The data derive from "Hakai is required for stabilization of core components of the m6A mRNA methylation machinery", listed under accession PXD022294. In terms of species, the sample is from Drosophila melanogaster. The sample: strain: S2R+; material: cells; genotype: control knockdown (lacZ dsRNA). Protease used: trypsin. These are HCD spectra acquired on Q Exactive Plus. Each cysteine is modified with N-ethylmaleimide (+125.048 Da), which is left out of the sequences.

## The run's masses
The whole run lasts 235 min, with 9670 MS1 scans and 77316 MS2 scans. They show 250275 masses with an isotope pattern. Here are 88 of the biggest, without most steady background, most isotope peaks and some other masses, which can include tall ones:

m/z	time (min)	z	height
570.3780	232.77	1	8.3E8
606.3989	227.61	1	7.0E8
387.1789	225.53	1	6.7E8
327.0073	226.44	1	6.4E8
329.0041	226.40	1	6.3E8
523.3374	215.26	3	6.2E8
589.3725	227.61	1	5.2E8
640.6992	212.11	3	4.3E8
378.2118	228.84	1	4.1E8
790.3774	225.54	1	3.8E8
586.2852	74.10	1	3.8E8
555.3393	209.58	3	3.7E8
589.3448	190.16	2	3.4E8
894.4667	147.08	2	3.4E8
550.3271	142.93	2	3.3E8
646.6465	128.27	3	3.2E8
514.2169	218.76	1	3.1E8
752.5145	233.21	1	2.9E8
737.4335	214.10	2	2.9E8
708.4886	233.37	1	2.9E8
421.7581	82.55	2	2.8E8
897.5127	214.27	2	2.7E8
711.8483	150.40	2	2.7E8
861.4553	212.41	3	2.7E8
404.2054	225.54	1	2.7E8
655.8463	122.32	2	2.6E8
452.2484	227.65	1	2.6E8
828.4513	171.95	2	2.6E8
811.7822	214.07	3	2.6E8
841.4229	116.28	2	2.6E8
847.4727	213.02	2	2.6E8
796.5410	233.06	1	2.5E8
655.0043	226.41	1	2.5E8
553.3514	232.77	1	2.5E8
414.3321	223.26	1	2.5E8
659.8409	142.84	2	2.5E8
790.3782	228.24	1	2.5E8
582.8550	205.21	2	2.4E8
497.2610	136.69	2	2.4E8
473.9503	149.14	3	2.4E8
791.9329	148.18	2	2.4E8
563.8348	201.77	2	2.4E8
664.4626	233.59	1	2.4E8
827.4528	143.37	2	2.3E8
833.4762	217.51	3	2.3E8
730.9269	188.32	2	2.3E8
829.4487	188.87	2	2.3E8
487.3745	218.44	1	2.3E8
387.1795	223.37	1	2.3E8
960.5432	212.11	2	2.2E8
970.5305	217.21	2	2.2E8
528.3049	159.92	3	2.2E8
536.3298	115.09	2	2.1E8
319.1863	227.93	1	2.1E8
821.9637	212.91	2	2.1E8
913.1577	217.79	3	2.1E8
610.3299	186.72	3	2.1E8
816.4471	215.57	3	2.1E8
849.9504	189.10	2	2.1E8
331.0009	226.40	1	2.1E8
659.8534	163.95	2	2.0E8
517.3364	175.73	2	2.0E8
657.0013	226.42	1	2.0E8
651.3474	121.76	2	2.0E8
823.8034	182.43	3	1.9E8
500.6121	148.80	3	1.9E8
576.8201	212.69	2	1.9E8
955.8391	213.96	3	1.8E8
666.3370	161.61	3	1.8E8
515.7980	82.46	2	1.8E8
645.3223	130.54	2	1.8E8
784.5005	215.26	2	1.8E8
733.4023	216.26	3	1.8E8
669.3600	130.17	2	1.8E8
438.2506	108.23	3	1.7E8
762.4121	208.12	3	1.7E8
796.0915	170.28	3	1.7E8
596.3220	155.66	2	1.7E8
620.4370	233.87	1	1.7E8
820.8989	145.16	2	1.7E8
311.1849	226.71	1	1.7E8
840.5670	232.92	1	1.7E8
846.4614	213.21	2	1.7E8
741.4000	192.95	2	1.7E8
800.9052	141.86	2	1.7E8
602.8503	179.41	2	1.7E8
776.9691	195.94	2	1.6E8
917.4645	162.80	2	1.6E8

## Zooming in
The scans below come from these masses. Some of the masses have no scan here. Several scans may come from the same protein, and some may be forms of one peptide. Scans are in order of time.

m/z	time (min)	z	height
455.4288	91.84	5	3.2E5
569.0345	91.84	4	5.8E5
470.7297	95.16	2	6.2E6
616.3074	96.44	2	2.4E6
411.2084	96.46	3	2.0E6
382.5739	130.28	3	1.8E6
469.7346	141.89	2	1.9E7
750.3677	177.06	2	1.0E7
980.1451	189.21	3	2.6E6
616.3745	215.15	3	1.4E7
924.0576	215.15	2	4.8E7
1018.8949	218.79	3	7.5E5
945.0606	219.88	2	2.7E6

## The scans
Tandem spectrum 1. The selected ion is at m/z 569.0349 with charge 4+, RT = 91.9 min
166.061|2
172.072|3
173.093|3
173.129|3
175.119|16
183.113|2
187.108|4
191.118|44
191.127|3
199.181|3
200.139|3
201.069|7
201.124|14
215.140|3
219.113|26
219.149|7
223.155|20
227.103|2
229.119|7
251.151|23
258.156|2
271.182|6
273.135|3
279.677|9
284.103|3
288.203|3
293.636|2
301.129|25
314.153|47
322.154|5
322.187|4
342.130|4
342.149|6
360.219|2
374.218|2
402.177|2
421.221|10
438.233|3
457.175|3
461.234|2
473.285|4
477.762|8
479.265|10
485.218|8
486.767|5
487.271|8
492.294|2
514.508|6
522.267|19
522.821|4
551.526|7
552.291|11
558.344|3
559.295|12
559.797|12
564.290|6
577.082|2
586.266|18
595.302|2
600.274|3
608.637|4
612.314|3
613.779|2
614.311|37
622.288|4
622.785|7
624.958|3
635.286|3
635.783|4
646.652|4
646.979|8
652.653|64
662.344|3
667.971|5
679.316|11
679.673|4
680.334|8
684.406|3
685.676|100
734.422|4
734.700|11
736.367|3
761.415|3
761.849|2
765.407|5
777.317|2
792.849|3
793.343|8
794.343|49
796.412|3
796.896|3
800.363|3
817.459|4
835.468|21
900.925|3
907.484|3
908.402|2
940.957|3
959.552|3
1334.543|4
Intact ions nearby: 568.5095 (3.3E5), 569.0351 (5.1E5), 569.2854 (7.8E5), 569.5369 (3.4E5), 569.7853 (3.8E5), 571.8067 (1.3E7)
Proposed peptides:
  AFVDGEFRQHEGNVEAGVRR - fairly high, 90%
From: Lysophospholipid acyltransferase 5 (nes, Q9VVX5)
Fragment matches: 175.119 [y1]; 191.118 [a2]; 219.113 [b2]; 279.677 [y5++]; 479.265 [y9++]; 514.508 [y18++++]; 552.291 [y14+++]; 558.344 [y5]; 595.302 [y15+++]; 612.314 [y11++]; 614.311 [y16+++]; 652.653 [y17+++]; 685.676 [y18+++]; 734.700 [y19+++]
Probable co-eluting peptide: YHTEIVFAR, charge 2, m/z 568.30; its peaks: 301.129 [b2]; 402.177 [b3]; 492.294 [y4]; 734.422 [y6]; 835.468 [y7]

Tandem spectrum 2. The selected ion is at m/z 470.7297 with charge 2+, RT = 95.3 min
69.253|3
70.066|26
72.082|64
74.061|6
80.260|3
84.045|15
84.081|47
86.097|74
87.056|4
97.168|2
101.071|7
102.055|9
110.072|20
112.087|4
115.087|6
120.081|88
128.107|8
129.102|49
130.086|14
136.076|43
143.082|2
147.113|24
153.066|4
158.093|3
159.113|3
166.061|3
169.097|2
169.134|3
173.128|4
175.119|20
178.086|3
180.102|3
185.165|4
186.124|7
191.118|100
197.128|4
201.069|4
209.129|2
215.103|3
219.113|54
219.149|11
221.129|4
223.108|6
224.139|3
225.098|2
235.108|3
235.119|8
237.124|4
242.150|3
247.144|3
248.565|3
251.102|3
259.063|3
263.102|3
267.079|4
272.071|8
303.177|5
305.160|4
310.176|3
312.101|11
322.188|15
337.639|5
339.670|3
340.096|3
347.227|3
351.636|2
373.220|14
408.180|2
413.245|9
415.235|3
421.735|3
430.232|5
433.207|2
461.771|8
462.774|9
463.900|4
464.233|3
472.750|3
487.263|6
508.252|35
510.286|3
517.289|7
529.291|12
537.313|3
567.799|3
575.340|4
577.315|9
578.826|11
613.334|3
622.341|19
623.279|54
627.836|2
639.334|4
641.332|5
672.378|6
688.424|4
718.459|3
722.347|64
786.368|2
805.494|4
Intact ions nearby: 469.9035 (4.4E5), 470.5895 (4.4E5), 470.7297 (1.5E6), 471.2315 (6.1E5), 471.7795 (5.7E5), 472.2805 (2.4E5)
Proposed peptides:
  AFVDGEFR - high, 98%
From: Lysophospholipid acyltransferase 5 (nes, Q9VVX5)
Fragment matches: 72.082 [imm(V)]; 84.045 [imm(E-H2O)]; 102.055 [imm(E)]; 112.087 [imm(R-NH3)]; 120.081 [imm(F)]; 158.093 [y1-NH3]; 175.119 [y1]; 191.118 [a2]; 215.103 [int VD]; 219.113 [b2]; 219.149 [int FV-CO]; 247.144 [int FV]; 305.160 [y2-NH3]; 322.188 [y2]; 433.207 [b4]; 508.252 [y4]; 623.279 [y5]; 722.347 [y6]

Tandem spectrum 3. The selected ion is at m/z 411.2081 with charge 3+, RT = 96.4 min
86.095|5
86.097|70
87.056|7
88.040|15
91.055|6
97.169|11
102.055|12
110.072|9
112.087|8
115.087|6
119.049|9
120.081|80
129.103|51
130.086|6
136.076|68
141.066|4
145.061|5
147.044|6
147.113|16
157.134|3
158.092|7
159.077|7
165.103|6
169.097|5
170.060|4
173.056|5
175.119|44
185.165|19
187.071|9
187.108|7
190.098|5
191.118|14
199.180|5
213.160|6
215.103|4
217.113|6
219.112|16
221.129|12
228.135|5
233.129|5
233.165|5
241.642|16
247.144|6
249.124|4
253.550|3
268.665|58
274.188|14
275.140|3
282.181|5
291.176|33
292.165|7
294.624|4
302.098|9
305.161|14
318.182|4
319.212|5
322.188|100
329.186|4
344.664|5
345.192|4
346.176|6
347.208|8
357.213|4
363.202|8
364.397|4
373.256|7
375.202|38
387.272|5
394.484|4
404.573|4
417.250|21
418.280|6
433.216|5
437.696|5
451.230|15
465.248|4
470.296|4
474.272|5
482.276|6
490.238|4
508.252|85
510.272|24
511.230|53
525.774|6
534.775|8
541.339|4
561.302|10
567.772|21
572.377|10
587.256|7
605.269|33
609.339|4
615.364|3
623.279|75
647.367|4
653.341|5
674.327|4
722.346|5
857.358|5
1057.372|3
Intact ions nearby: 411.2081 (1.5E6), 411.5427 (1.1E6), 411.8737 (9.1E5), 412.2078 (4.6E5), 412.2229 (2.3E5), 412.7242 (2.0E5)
Relative to scan 2, this peptide measures about 291.16 Da heavier. The peaks in common include that scan's y1, y2, y4, y5 and y6. Moved by the same mass: that scan's b2 to 510.272 (b4 here).
Proposed peptides:
  YKAFVDGEFR - high, 99%
From: Lysophospholipid acyltransferase 5 (nes, Q9VVX5)
Fragment matches: 88.040 [imm(D)]; 102.055 [imm(E)]; 112.087 [imm(R-NH3)]; 120.081 [imm(F)]; 136.076 [imm(Y)]; 145.061 [int DG-CO]; 158.092 [y1-NH3]; 159.077 [int GE-CO]; 173.056 [int DG]; 175.119 [y1]; 187.071 [int GE]; 187.108 [int VD-CO]; 191.118 [int AF-CO]; 215.103 [int VD]; 217.113 [y3-H2O++]; 219.112 [int AF]; 247.144 [int FV]; 275.140 [b2-NH3]; 292.165 [b2]; 302.098 [int DGE]; 305.161 [y2-NH3]; 318.182 [int AFV]; 322.188 [y2]; 345.192 [b3-H2O]; 346.176 [b3-NH3]; 347.208 [int KAF]; 363.202 [b3]; 433.216 [y3-H2O]; 451.230 [y3]; 482.276 [a4]; 490.238 [y4-H2O]; 508.252 [y4]; 510.272 [b4]; 525.774 [y9-H2O++]; 534.775 [y9++]; 605.269 [y5-H2O]; 609.339 [b5]; 623.279 [y5]; 722.346 [y6]

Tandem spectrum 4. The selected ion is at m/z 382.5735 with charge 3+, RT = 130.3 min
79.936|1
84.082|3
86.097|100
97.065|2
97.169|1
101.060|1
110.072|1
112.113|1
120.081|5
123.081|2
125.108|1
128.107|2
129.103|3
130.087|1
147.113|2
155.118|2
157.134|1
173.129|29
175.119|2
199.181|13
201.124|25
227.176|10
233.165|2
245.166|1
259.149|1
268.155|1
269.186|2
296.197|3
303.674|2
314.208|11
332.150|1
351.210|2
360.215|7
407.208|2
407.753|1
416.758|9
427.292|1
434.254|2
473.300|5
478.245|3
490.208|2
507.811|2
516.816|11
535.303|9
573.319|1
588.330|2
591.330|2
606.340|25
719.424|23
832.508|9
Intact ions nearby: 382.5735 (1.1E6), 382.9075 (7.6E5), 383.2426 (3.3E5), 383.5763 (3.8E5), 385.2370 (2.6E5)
Proposed peptides: no reliable match

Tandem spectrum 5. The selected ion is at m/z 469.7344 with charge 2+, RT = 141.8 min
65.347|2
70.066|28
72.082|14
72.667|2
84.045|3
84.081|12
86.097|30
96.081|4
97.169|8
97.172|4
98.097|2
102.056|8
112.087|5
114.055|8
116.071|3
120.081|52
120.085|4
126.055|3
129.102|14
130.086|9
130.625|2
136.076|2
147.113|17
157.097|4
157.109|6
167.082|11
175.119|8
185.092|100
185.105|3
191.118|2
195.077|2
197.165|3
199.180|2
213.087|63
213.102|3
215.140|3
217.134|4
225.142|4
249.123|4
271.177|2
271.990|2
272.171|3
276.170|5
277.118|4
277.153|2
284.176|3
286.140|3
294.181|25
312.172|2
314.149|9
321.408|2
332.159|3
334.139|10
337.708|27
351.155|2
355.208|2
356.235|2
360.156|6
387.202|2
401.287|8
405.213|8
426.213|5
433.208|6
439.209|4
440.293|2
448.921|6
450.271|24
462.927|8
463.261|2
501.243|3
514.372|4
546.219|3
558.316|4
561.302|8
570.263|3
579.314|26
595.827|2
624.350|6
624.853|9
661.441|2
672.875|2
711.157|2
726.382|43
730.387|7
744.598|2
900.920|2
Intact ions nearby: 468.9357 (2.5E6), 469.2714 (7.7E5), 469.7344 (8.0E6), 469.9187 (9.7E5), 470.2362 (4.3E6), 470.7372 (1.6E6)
Proposed peptides: no peptide assigned

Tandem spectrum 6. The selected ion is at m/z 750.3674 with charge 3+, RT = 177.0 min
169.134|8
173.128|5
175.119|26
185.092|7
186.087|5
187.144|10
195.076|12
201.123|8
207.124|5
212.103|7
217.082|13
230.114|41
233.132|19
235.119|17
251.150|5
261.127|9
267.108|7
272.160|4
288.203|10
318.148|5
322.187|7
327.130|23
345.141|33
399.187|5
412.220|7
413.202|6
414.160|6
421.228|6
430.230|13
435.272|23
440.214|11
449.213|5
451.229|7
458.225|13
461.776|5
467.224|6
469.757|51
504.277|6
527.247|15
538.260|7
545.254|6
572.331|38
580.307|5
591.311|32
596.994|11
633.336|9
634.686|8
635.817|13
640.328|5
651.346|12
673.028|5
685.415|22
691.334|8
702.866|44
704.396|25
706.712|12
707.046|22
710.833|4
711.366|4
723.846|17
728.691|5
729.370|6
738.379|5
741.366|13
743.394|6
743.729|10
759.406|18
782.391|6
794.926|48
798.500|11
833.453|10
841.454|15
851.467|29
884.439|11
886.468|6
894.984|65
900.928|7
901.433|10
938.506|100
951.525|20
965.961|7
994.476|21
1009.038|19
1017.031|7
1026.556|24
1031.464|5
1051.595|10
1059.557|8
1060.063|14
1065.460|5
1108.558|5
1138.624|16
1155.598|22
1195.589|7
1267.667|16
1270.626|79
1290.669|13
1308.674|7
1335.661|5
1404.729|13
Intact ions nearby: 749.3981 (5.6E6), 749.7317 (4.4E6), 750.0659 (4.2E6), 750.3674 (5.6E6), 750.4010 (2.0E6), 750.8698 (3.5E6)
Proposed peptides: no peptide assigned

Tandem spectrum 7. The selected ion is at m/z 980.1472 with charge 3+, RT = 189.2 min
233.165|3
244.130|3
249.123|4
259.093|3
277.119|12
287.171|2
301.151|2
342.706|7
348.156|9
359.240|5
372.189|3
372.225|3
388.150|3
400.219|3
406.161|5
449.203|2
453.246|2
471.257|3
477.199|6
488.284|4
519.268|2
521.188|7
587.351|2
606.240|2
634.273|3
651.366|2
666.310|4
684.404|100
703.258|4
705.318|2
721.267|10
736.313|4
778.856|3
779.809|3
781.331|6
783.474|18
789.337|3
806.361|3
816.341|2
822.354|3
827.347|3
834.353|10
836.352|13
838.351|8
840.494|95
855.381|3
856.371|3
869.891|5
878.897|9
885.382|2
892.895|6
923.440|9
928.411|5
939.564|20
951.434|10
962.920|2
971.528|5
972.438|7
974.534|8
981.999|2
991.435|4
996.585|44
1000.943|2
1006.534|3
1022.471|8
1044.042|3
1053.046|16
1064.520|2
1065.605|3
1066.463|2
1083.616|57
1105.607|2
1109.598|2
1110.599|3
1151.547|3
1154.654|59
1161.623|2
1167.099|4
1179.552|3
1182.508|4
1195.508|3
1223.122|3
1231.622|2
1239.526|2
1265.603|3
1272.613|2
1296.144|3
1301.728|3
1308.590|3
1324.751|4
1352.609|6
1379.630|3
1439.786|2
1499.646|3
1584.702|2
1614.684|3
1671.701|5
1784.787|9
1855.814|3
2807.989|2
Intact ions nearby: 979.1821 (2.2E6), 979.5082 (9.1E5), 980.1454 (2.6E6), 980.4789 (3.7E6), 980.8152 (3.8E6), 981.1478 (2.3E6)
Proposed peptides:
  AEFEEDLPHNGLM(ox)DGIASGVGVPVEALR - high, 99%
From: Lysophospholipid acyltransferase 5 (nes, Q9VVX5)
Fragment matches: 244.130 [int SGV]; 249.123 [int EF-CO]; 259.093 [int EE]; 277.119 [int EF]; 301.151 [int SGVG]; 342.706 [y6++]; 348.156 [b3]; 359.240 [y3]; 388.150 [int EFE-H2O]; 406.161 [int EFE]; 449.203 [a4]; 471.257 [y4-NH3]; 477.199 [b4]; 488.284 [y4]; 519.268 [int PHNGL]; 521.188 [int FEED]; 587.351 [y5]; 606.240 [b5]; 684.404 [y6]; 703.258 [b6-H2O]; 721.267 [b6]; 783.474 [y7]; 806.361 [a7]; 816.341 [b7-H2O]; 827.347 [b15-H2O++]; 834.353 [b7]; 836.352 [b15++]; 840.494 [y8]; 892.895 [b16++]; 928.411 [b17++]; 939.564 [y9]; 962.920 [b18-H2O++]; 991.435 [b19-H2O++]; 996.585 [y10]; 1044.042 [y21-H2O++]; 1053.046 [y21++]; 1065.605 [y11-H2O]; 1083.616 [y11]; 1109.598 [y22++]; 1154.654 [y12]; 1167.099 [y23++]; 1182.508 [b10]; 1231.622 [y24++]; 1239.526 [b11]; 1296.144 [y25++]; 1324.751 [y14]; 1352.609 [b12]; 1439.786 [y15]; 1499.646 [b13]; 1614.684 [b14]; 1671.701 [b15]; 1784.787 [b16]; 1855.814 [b17]

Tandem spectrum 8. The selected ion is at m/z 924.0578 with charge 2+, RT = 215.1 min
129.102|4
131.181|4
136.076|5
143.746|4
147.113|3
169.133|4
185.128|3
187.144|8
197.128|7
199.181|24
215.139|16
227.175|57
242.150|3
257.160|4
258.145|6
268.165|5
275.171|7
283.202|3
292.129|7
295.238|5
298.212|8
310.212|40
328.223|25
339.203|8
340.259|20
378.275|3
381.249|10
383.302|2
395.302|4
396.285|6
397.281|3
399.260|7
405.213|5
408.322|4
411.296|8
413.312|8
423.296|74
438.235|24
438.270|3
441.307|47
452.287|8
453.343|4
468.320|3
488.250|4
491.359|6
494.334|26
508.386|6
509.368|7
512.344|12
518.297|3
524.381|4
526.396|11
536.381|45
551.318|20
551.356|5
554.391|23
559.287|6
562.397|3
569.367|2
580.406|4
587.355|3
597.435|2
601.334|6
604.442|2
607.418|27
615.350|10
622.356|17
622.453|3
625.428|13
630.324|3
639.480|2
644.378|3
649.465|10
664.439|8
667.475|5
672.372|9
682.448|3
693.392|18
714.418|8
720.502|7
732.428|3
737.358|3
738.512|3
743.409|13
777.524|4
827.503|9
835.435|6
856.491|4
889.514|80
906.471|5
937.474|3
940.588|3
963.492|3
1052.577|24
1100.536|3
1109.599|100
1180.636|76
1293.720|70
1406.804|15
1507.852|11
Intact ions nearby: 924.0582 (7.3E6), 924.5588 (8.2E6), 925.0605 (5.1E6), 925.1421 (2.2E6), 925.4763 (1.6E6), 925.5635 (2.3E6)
Proposed peptides:
  LLLTILAGYPVAALYQK - high, 99%
From: Lysophospholipid acyltransferase 5 (nes, Q9VVX5)
Fragment matches: 129.102 [y1-H2O]; 136.076 [imm(Y)]; 147.113 [y1]; 169.133 [int PV-CO]; 185.128 [int LA]; 187.144 [int LT-CO]; 197.128 [int PV]; 199.181 [a2]; 215.139 [int LT]; 227.175 [b2]; 242.150 [int LAG]; 257.160 [y2-H2O]; 258.145 [y2-NH3]; 268.165 [int PVA]; 275.171 [y2]; 292.129 [int YQ]; 298.212 [int ILA]; 310.212 [int LLT-H2O]; 328.223 [int LLT]; 339.203 [int PVAA]; 340.259 [b3]; 399.260 [int TILA]; 405.213 [int LYQ]; 413.312 [a4]; 423.296 [b4-H2O]; 438.235 [y3]; 441.307 [b4]; 452.287 [int PVAAL]; 526.396 [a5]; 536.381 [b5-H2O]; 551.318 [y4]; 554.391 [b5]; 615.350 [int PVAALY]; 622.356 [y5]; 639.480 [a6]; 649.465 [b6-H2O]; 667.475 [b6]; 693.392 [y6]; 720.502 [b7-H2O]; 738.512 [b7]; 777.524 [b8-H2O]; 889.514 [y8]; 940.588 [b9-H2O]; 1052.577 [y9]; 1109.599 [y10]; 1180.636 [y11]; 1293.720 [y12]; 1406.804 [y13]; 1507.852 [y14]

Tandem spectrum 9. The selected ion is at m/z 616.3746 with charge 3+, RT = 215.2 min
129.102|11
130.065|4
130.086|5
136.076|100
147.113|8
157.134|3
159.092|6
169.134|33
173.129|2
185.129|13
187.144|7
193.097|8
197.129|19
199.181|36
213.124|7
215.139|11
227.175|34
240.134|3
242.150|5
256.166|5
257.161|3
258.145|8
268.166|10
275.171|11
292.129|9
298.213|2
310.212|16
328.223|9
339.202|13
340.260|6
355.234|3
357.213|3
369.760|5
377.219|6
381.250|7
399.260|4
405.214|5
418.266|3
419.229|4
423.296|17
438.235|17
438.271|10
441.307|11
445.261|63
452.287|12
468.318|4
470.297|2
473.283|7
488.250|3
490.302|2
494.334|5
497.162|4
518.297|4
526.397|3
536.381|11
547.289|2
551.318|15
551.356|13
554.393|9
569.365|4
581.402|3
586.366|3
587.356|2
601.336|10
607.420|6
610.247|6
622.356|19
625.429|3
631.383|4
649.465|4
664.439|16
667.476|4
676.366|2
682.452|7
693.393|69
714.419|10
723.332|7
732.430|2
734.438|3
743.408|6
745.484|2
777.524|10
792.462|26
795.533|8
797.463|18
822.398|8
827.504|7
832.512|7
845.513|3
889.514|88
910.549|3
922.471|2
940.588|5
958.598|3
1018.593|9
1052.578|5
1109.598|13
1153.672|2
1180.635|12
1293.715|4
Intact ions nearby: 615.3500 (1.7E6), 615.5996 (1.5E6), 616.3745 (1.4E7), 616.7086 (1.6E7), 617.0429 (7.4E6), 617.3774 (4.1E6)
Same neutral mass as scan 8, in a different charge state and at about the same time. Recurring here: scan 8's y4, y5, y6, y8, y9, y10, y11 and y12.
Proposed peptides:
  LLLTILAGYPVAALYQK - high, 99%
From: Lysophospholipid acyltransferase 5 (nes, Q9VVX5)
Fragment matches: 129.102 [y1-H2O]; 130.086 [y1-NH3]; 136.076 [imm(Y)]; 147.113 [y1]; 157.134 [int LA-CO]; 169.134 [int PV-CO]; 185.129 [int LA]; 187.144 [int LT-CO]; 197.129 [int PV]; 199.181 [a2]; 215.139 [int LT]; 227.175 [b2]; 242.150 [int LAG]; 256.166 [int AAL]; 257.161 [y2-H2O]; 258.145 [y2-NH3]; 268.166 [int PVA]; 275.171 [y2]; 292.129 [int YQ]; 298.213 [int ILA]; 310.212 [int LLT-H2O]; 328.223 [int LLT]; 339.202 [int PVAA]; 340.260 [b3]; 355.234 [int ILAG]; 399.260 [int TILA]; 405.214 [int LYQ]; 419.229 [int AALY]; 423.296 [b4-H2O]; 438.235 [y3]; 441.307 [b4]; 445.261 [y8++]; 452.287 [int PVAAL]; 526.397 [a5]; 536.381 [b5-H2O]; 551.318 [y4]; 554.393 [b5]; 622.356 [y5]; 649.465 [b6-H2O]; 667.476 [b6]; 676.366 [y6-NH3]; 693.393 [y6]; 777.524 [b8-H2O]; 792.462 [y7]; 795.533 [b8]; 889.514 [y8]; 940.588 [b9-H2O]; 958.598 [b9]; 1052.578 [y9]; 1109.598 [y10]; 1180.635 [y11]; 1293.715 [y12]

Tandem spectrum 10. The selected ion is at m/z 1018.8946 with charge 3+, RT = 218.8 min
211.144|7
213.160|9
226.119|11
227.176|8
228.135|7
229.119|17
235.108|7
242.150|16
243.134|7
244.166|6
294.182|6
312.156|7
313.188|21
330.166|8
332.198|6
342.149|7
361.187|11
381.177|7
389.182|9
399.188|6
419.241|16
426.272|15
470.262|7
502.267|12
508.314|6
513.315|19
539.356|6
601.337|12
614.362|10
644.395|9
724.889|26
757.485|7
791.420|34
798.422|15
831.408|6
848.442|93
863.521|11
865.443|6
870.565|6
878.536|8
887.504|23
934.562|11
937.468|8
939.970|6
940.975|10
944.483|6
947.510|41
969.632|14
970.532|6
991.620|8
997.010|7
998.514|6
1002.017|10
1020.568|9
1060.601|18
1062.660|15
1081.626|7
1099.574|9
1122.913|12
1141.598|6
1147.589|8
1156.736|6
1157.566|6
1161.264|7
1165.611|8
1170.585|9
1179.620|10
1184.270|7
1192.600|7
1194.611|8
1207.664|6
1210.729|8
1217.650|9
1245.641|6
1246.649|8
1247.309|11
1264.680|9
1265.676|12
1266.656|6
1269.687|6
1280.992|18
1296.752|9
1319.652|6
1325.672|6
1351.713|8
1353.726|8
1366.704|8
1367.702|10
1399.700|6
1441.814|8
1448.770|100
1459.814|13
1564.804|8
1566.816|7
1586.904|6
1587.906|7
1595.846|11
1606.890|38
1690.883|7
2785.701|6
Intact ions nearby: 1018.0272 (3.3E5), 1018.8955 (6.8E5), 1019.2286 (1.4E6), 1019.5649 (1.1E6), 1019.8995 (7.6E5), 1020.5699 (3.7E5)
Proposed peptides:
  KPPSLLELLAFSYFPSGFLVGPQFPFR - fairly high, 90%
From: Lysophospholipid acyltransferase 5 (nes, Q9VVX5)
Fragment matches: 213.160 [int LV]; 226.119 [int PQ]; 227.176 [int LL]; 235.108 [int FS]; 243.134 [int LE]; 332.198 [int LAF]; 389.182 [int FPSG]; 419.241 [y3]; 502.267 [int PSGFL]; 508.314 [int PPSLL]; 601.337 [int PSGFLV]; 724.889 [y13++]; 791.420 [y6]; 798.422 [y14++]; 831.408 [y7-NH3]; 848.442 [y7]; 878.536 [b8]; 947.510 [y8]; 991.620 [b9]; 997.010 [y17++]; 1060.601 [y9]; 1062.660 [b10]; 1207.664 [y10]; 1264.680 [y11]; 1265.676 [y11 M+1]; 1296.752 [b12]; 1351.713 [y12]; 1441.814 [b13-H2O]; 1448.770 [y13]; 1459.814 [b13]; 1595.846 [y14]; 1606.890 [b14]

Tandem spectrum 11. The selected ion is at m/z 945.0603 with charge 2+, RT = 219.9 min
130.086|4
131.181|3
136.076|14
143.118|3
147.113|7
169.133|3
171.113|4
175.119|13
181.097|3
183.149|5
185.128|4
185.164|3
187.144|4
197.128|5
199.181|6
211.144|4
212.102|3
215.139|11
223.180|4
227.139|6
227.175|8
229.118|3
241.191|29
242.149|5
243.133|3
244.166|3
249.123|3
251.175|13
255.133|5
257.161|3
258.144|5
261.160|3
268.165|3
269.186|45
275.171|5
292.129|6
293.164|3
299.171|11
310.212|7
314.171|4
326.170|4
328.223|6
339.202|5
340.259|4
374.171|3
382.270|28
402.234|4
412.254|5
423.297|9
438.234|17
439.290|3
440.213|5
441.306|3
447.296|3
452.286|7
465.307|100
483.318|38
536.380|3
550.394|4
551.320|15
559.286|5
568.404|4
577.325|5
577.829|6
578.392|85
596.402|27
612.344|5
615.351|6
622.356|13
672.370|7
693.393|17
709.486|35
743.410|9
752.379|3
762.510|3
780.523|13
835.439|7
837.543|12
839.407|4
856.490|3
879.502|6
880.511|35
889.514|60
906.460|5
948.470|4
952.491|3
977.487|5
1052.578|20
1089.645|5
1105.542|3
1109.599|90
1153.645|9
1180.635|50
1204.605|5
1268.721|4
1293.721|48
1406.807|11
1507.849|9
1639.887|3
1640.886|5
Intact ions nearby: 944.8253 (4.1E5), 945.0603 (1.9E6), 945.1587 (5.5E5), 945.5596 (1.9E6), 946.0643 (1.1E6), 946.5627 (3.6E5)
Against scan 9, this peptide measures about 42.00 Da heavier. Shared peaks include scan 9's y4, y5, y6, y8, y9, y10, y11 and y12. Moved by the same mass: that scan's b2 to 269.186, b3 to 382.270, b4 to 483.318, b5 to 596.402, b6 to 709.486.
Proposed peptides:
  (ac)-LLLTILAGYPVAALYQK - fairly high, 90%
From: Lysophospholipid acyltransferase 5 (nes, Q9VVX5)
Fragment matches: 130.086 [y1-NH3]; 136.076 [imm(Y)]; 143.118 [int VA-CO]; 147.113 [y1]; 169.133 [int PV-CO]; 171.113 [int VA]; 185.128 [int LA]; 187.144 [int LT-CO]; 197.128 [int PV]; 199.181 [int LL-CO]; 215.139 [int LT]; 227.175 [int LL]; 241.191 [a2]; 242.149 [int LAG]; 251.175 [b2-H2O]; 257.161 [y2-H2O]; 258.144 [y2-NH3]; 268.165 [int PVA]; 269.186 [b2]; 275.171 [y2]; 292.129 [int YQ]; 310.212 [int LLT-H2O]; 328.223 [int LLT]; 339.202 [int PVAA]; 382.270 [b3]; 438.234 [y3]; 441.306 [int LLTI]; 452.286 [int PVAAL]; 465.307 [b4-H2O]; 483.318 [b4]; 551.320 [y4]; 568.404 [a5]; 578.392 [b5-H2O]; 596.402 [b5]; 615.351 [int PVAALY]; 622.356 [y5]; 693.393 [y6]; 709.486 [b6]; 762.510 [b7-H2O]; 780.523 [b7]; 837.543 [b8]; 889.514 [y8]; 1052.578 [y9]; 1109.599 [y10]; 1180.635 [y11]; 1293.721 [y12]; 1406.807 [y13]; 1507.849 [y14]

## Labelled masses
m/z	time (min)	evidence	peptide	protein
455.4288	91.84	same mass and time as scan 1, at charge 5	AFVDGEFRQHEGNVEAGVRR	nes
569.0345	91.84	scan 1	AFVDGEFRQHEGNVEAGVRR	nes
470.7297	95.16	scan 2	AFVDGEFR	nes
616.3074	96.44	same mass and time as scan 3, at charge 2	YKAFVDGEFR	nes
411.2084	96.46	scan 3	YKAFVDGEFR	nes
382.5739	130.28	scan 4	not assigned	-
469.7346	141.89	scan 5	not assigned	-
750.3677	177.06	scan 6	not assigned	-
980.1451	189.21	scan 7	AEFEEDLPHNGLM(ox)DGIASGVGVPVEALR	nes
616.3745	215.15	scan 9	LLLTILAGYPVAALYQK	nes
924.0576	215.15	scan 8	LLLTILAGYPVAALYQK	nes
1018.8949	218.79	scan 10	KPPSLLELLAFSYFPSGFLVGPQFPFR	nes
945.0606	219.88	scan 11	(ac)-LLLTILAGYPVAALYQK	nes

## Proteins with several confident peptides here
- Scans 1, 2, 3, 7, 8, 9, 10 and 11: 6 peptides of Lysophospholipid acyltransferase 5 (nes, Q9VVX5). These scans cover residues 2-46, 168-194 and 196-217 of its 497 residues.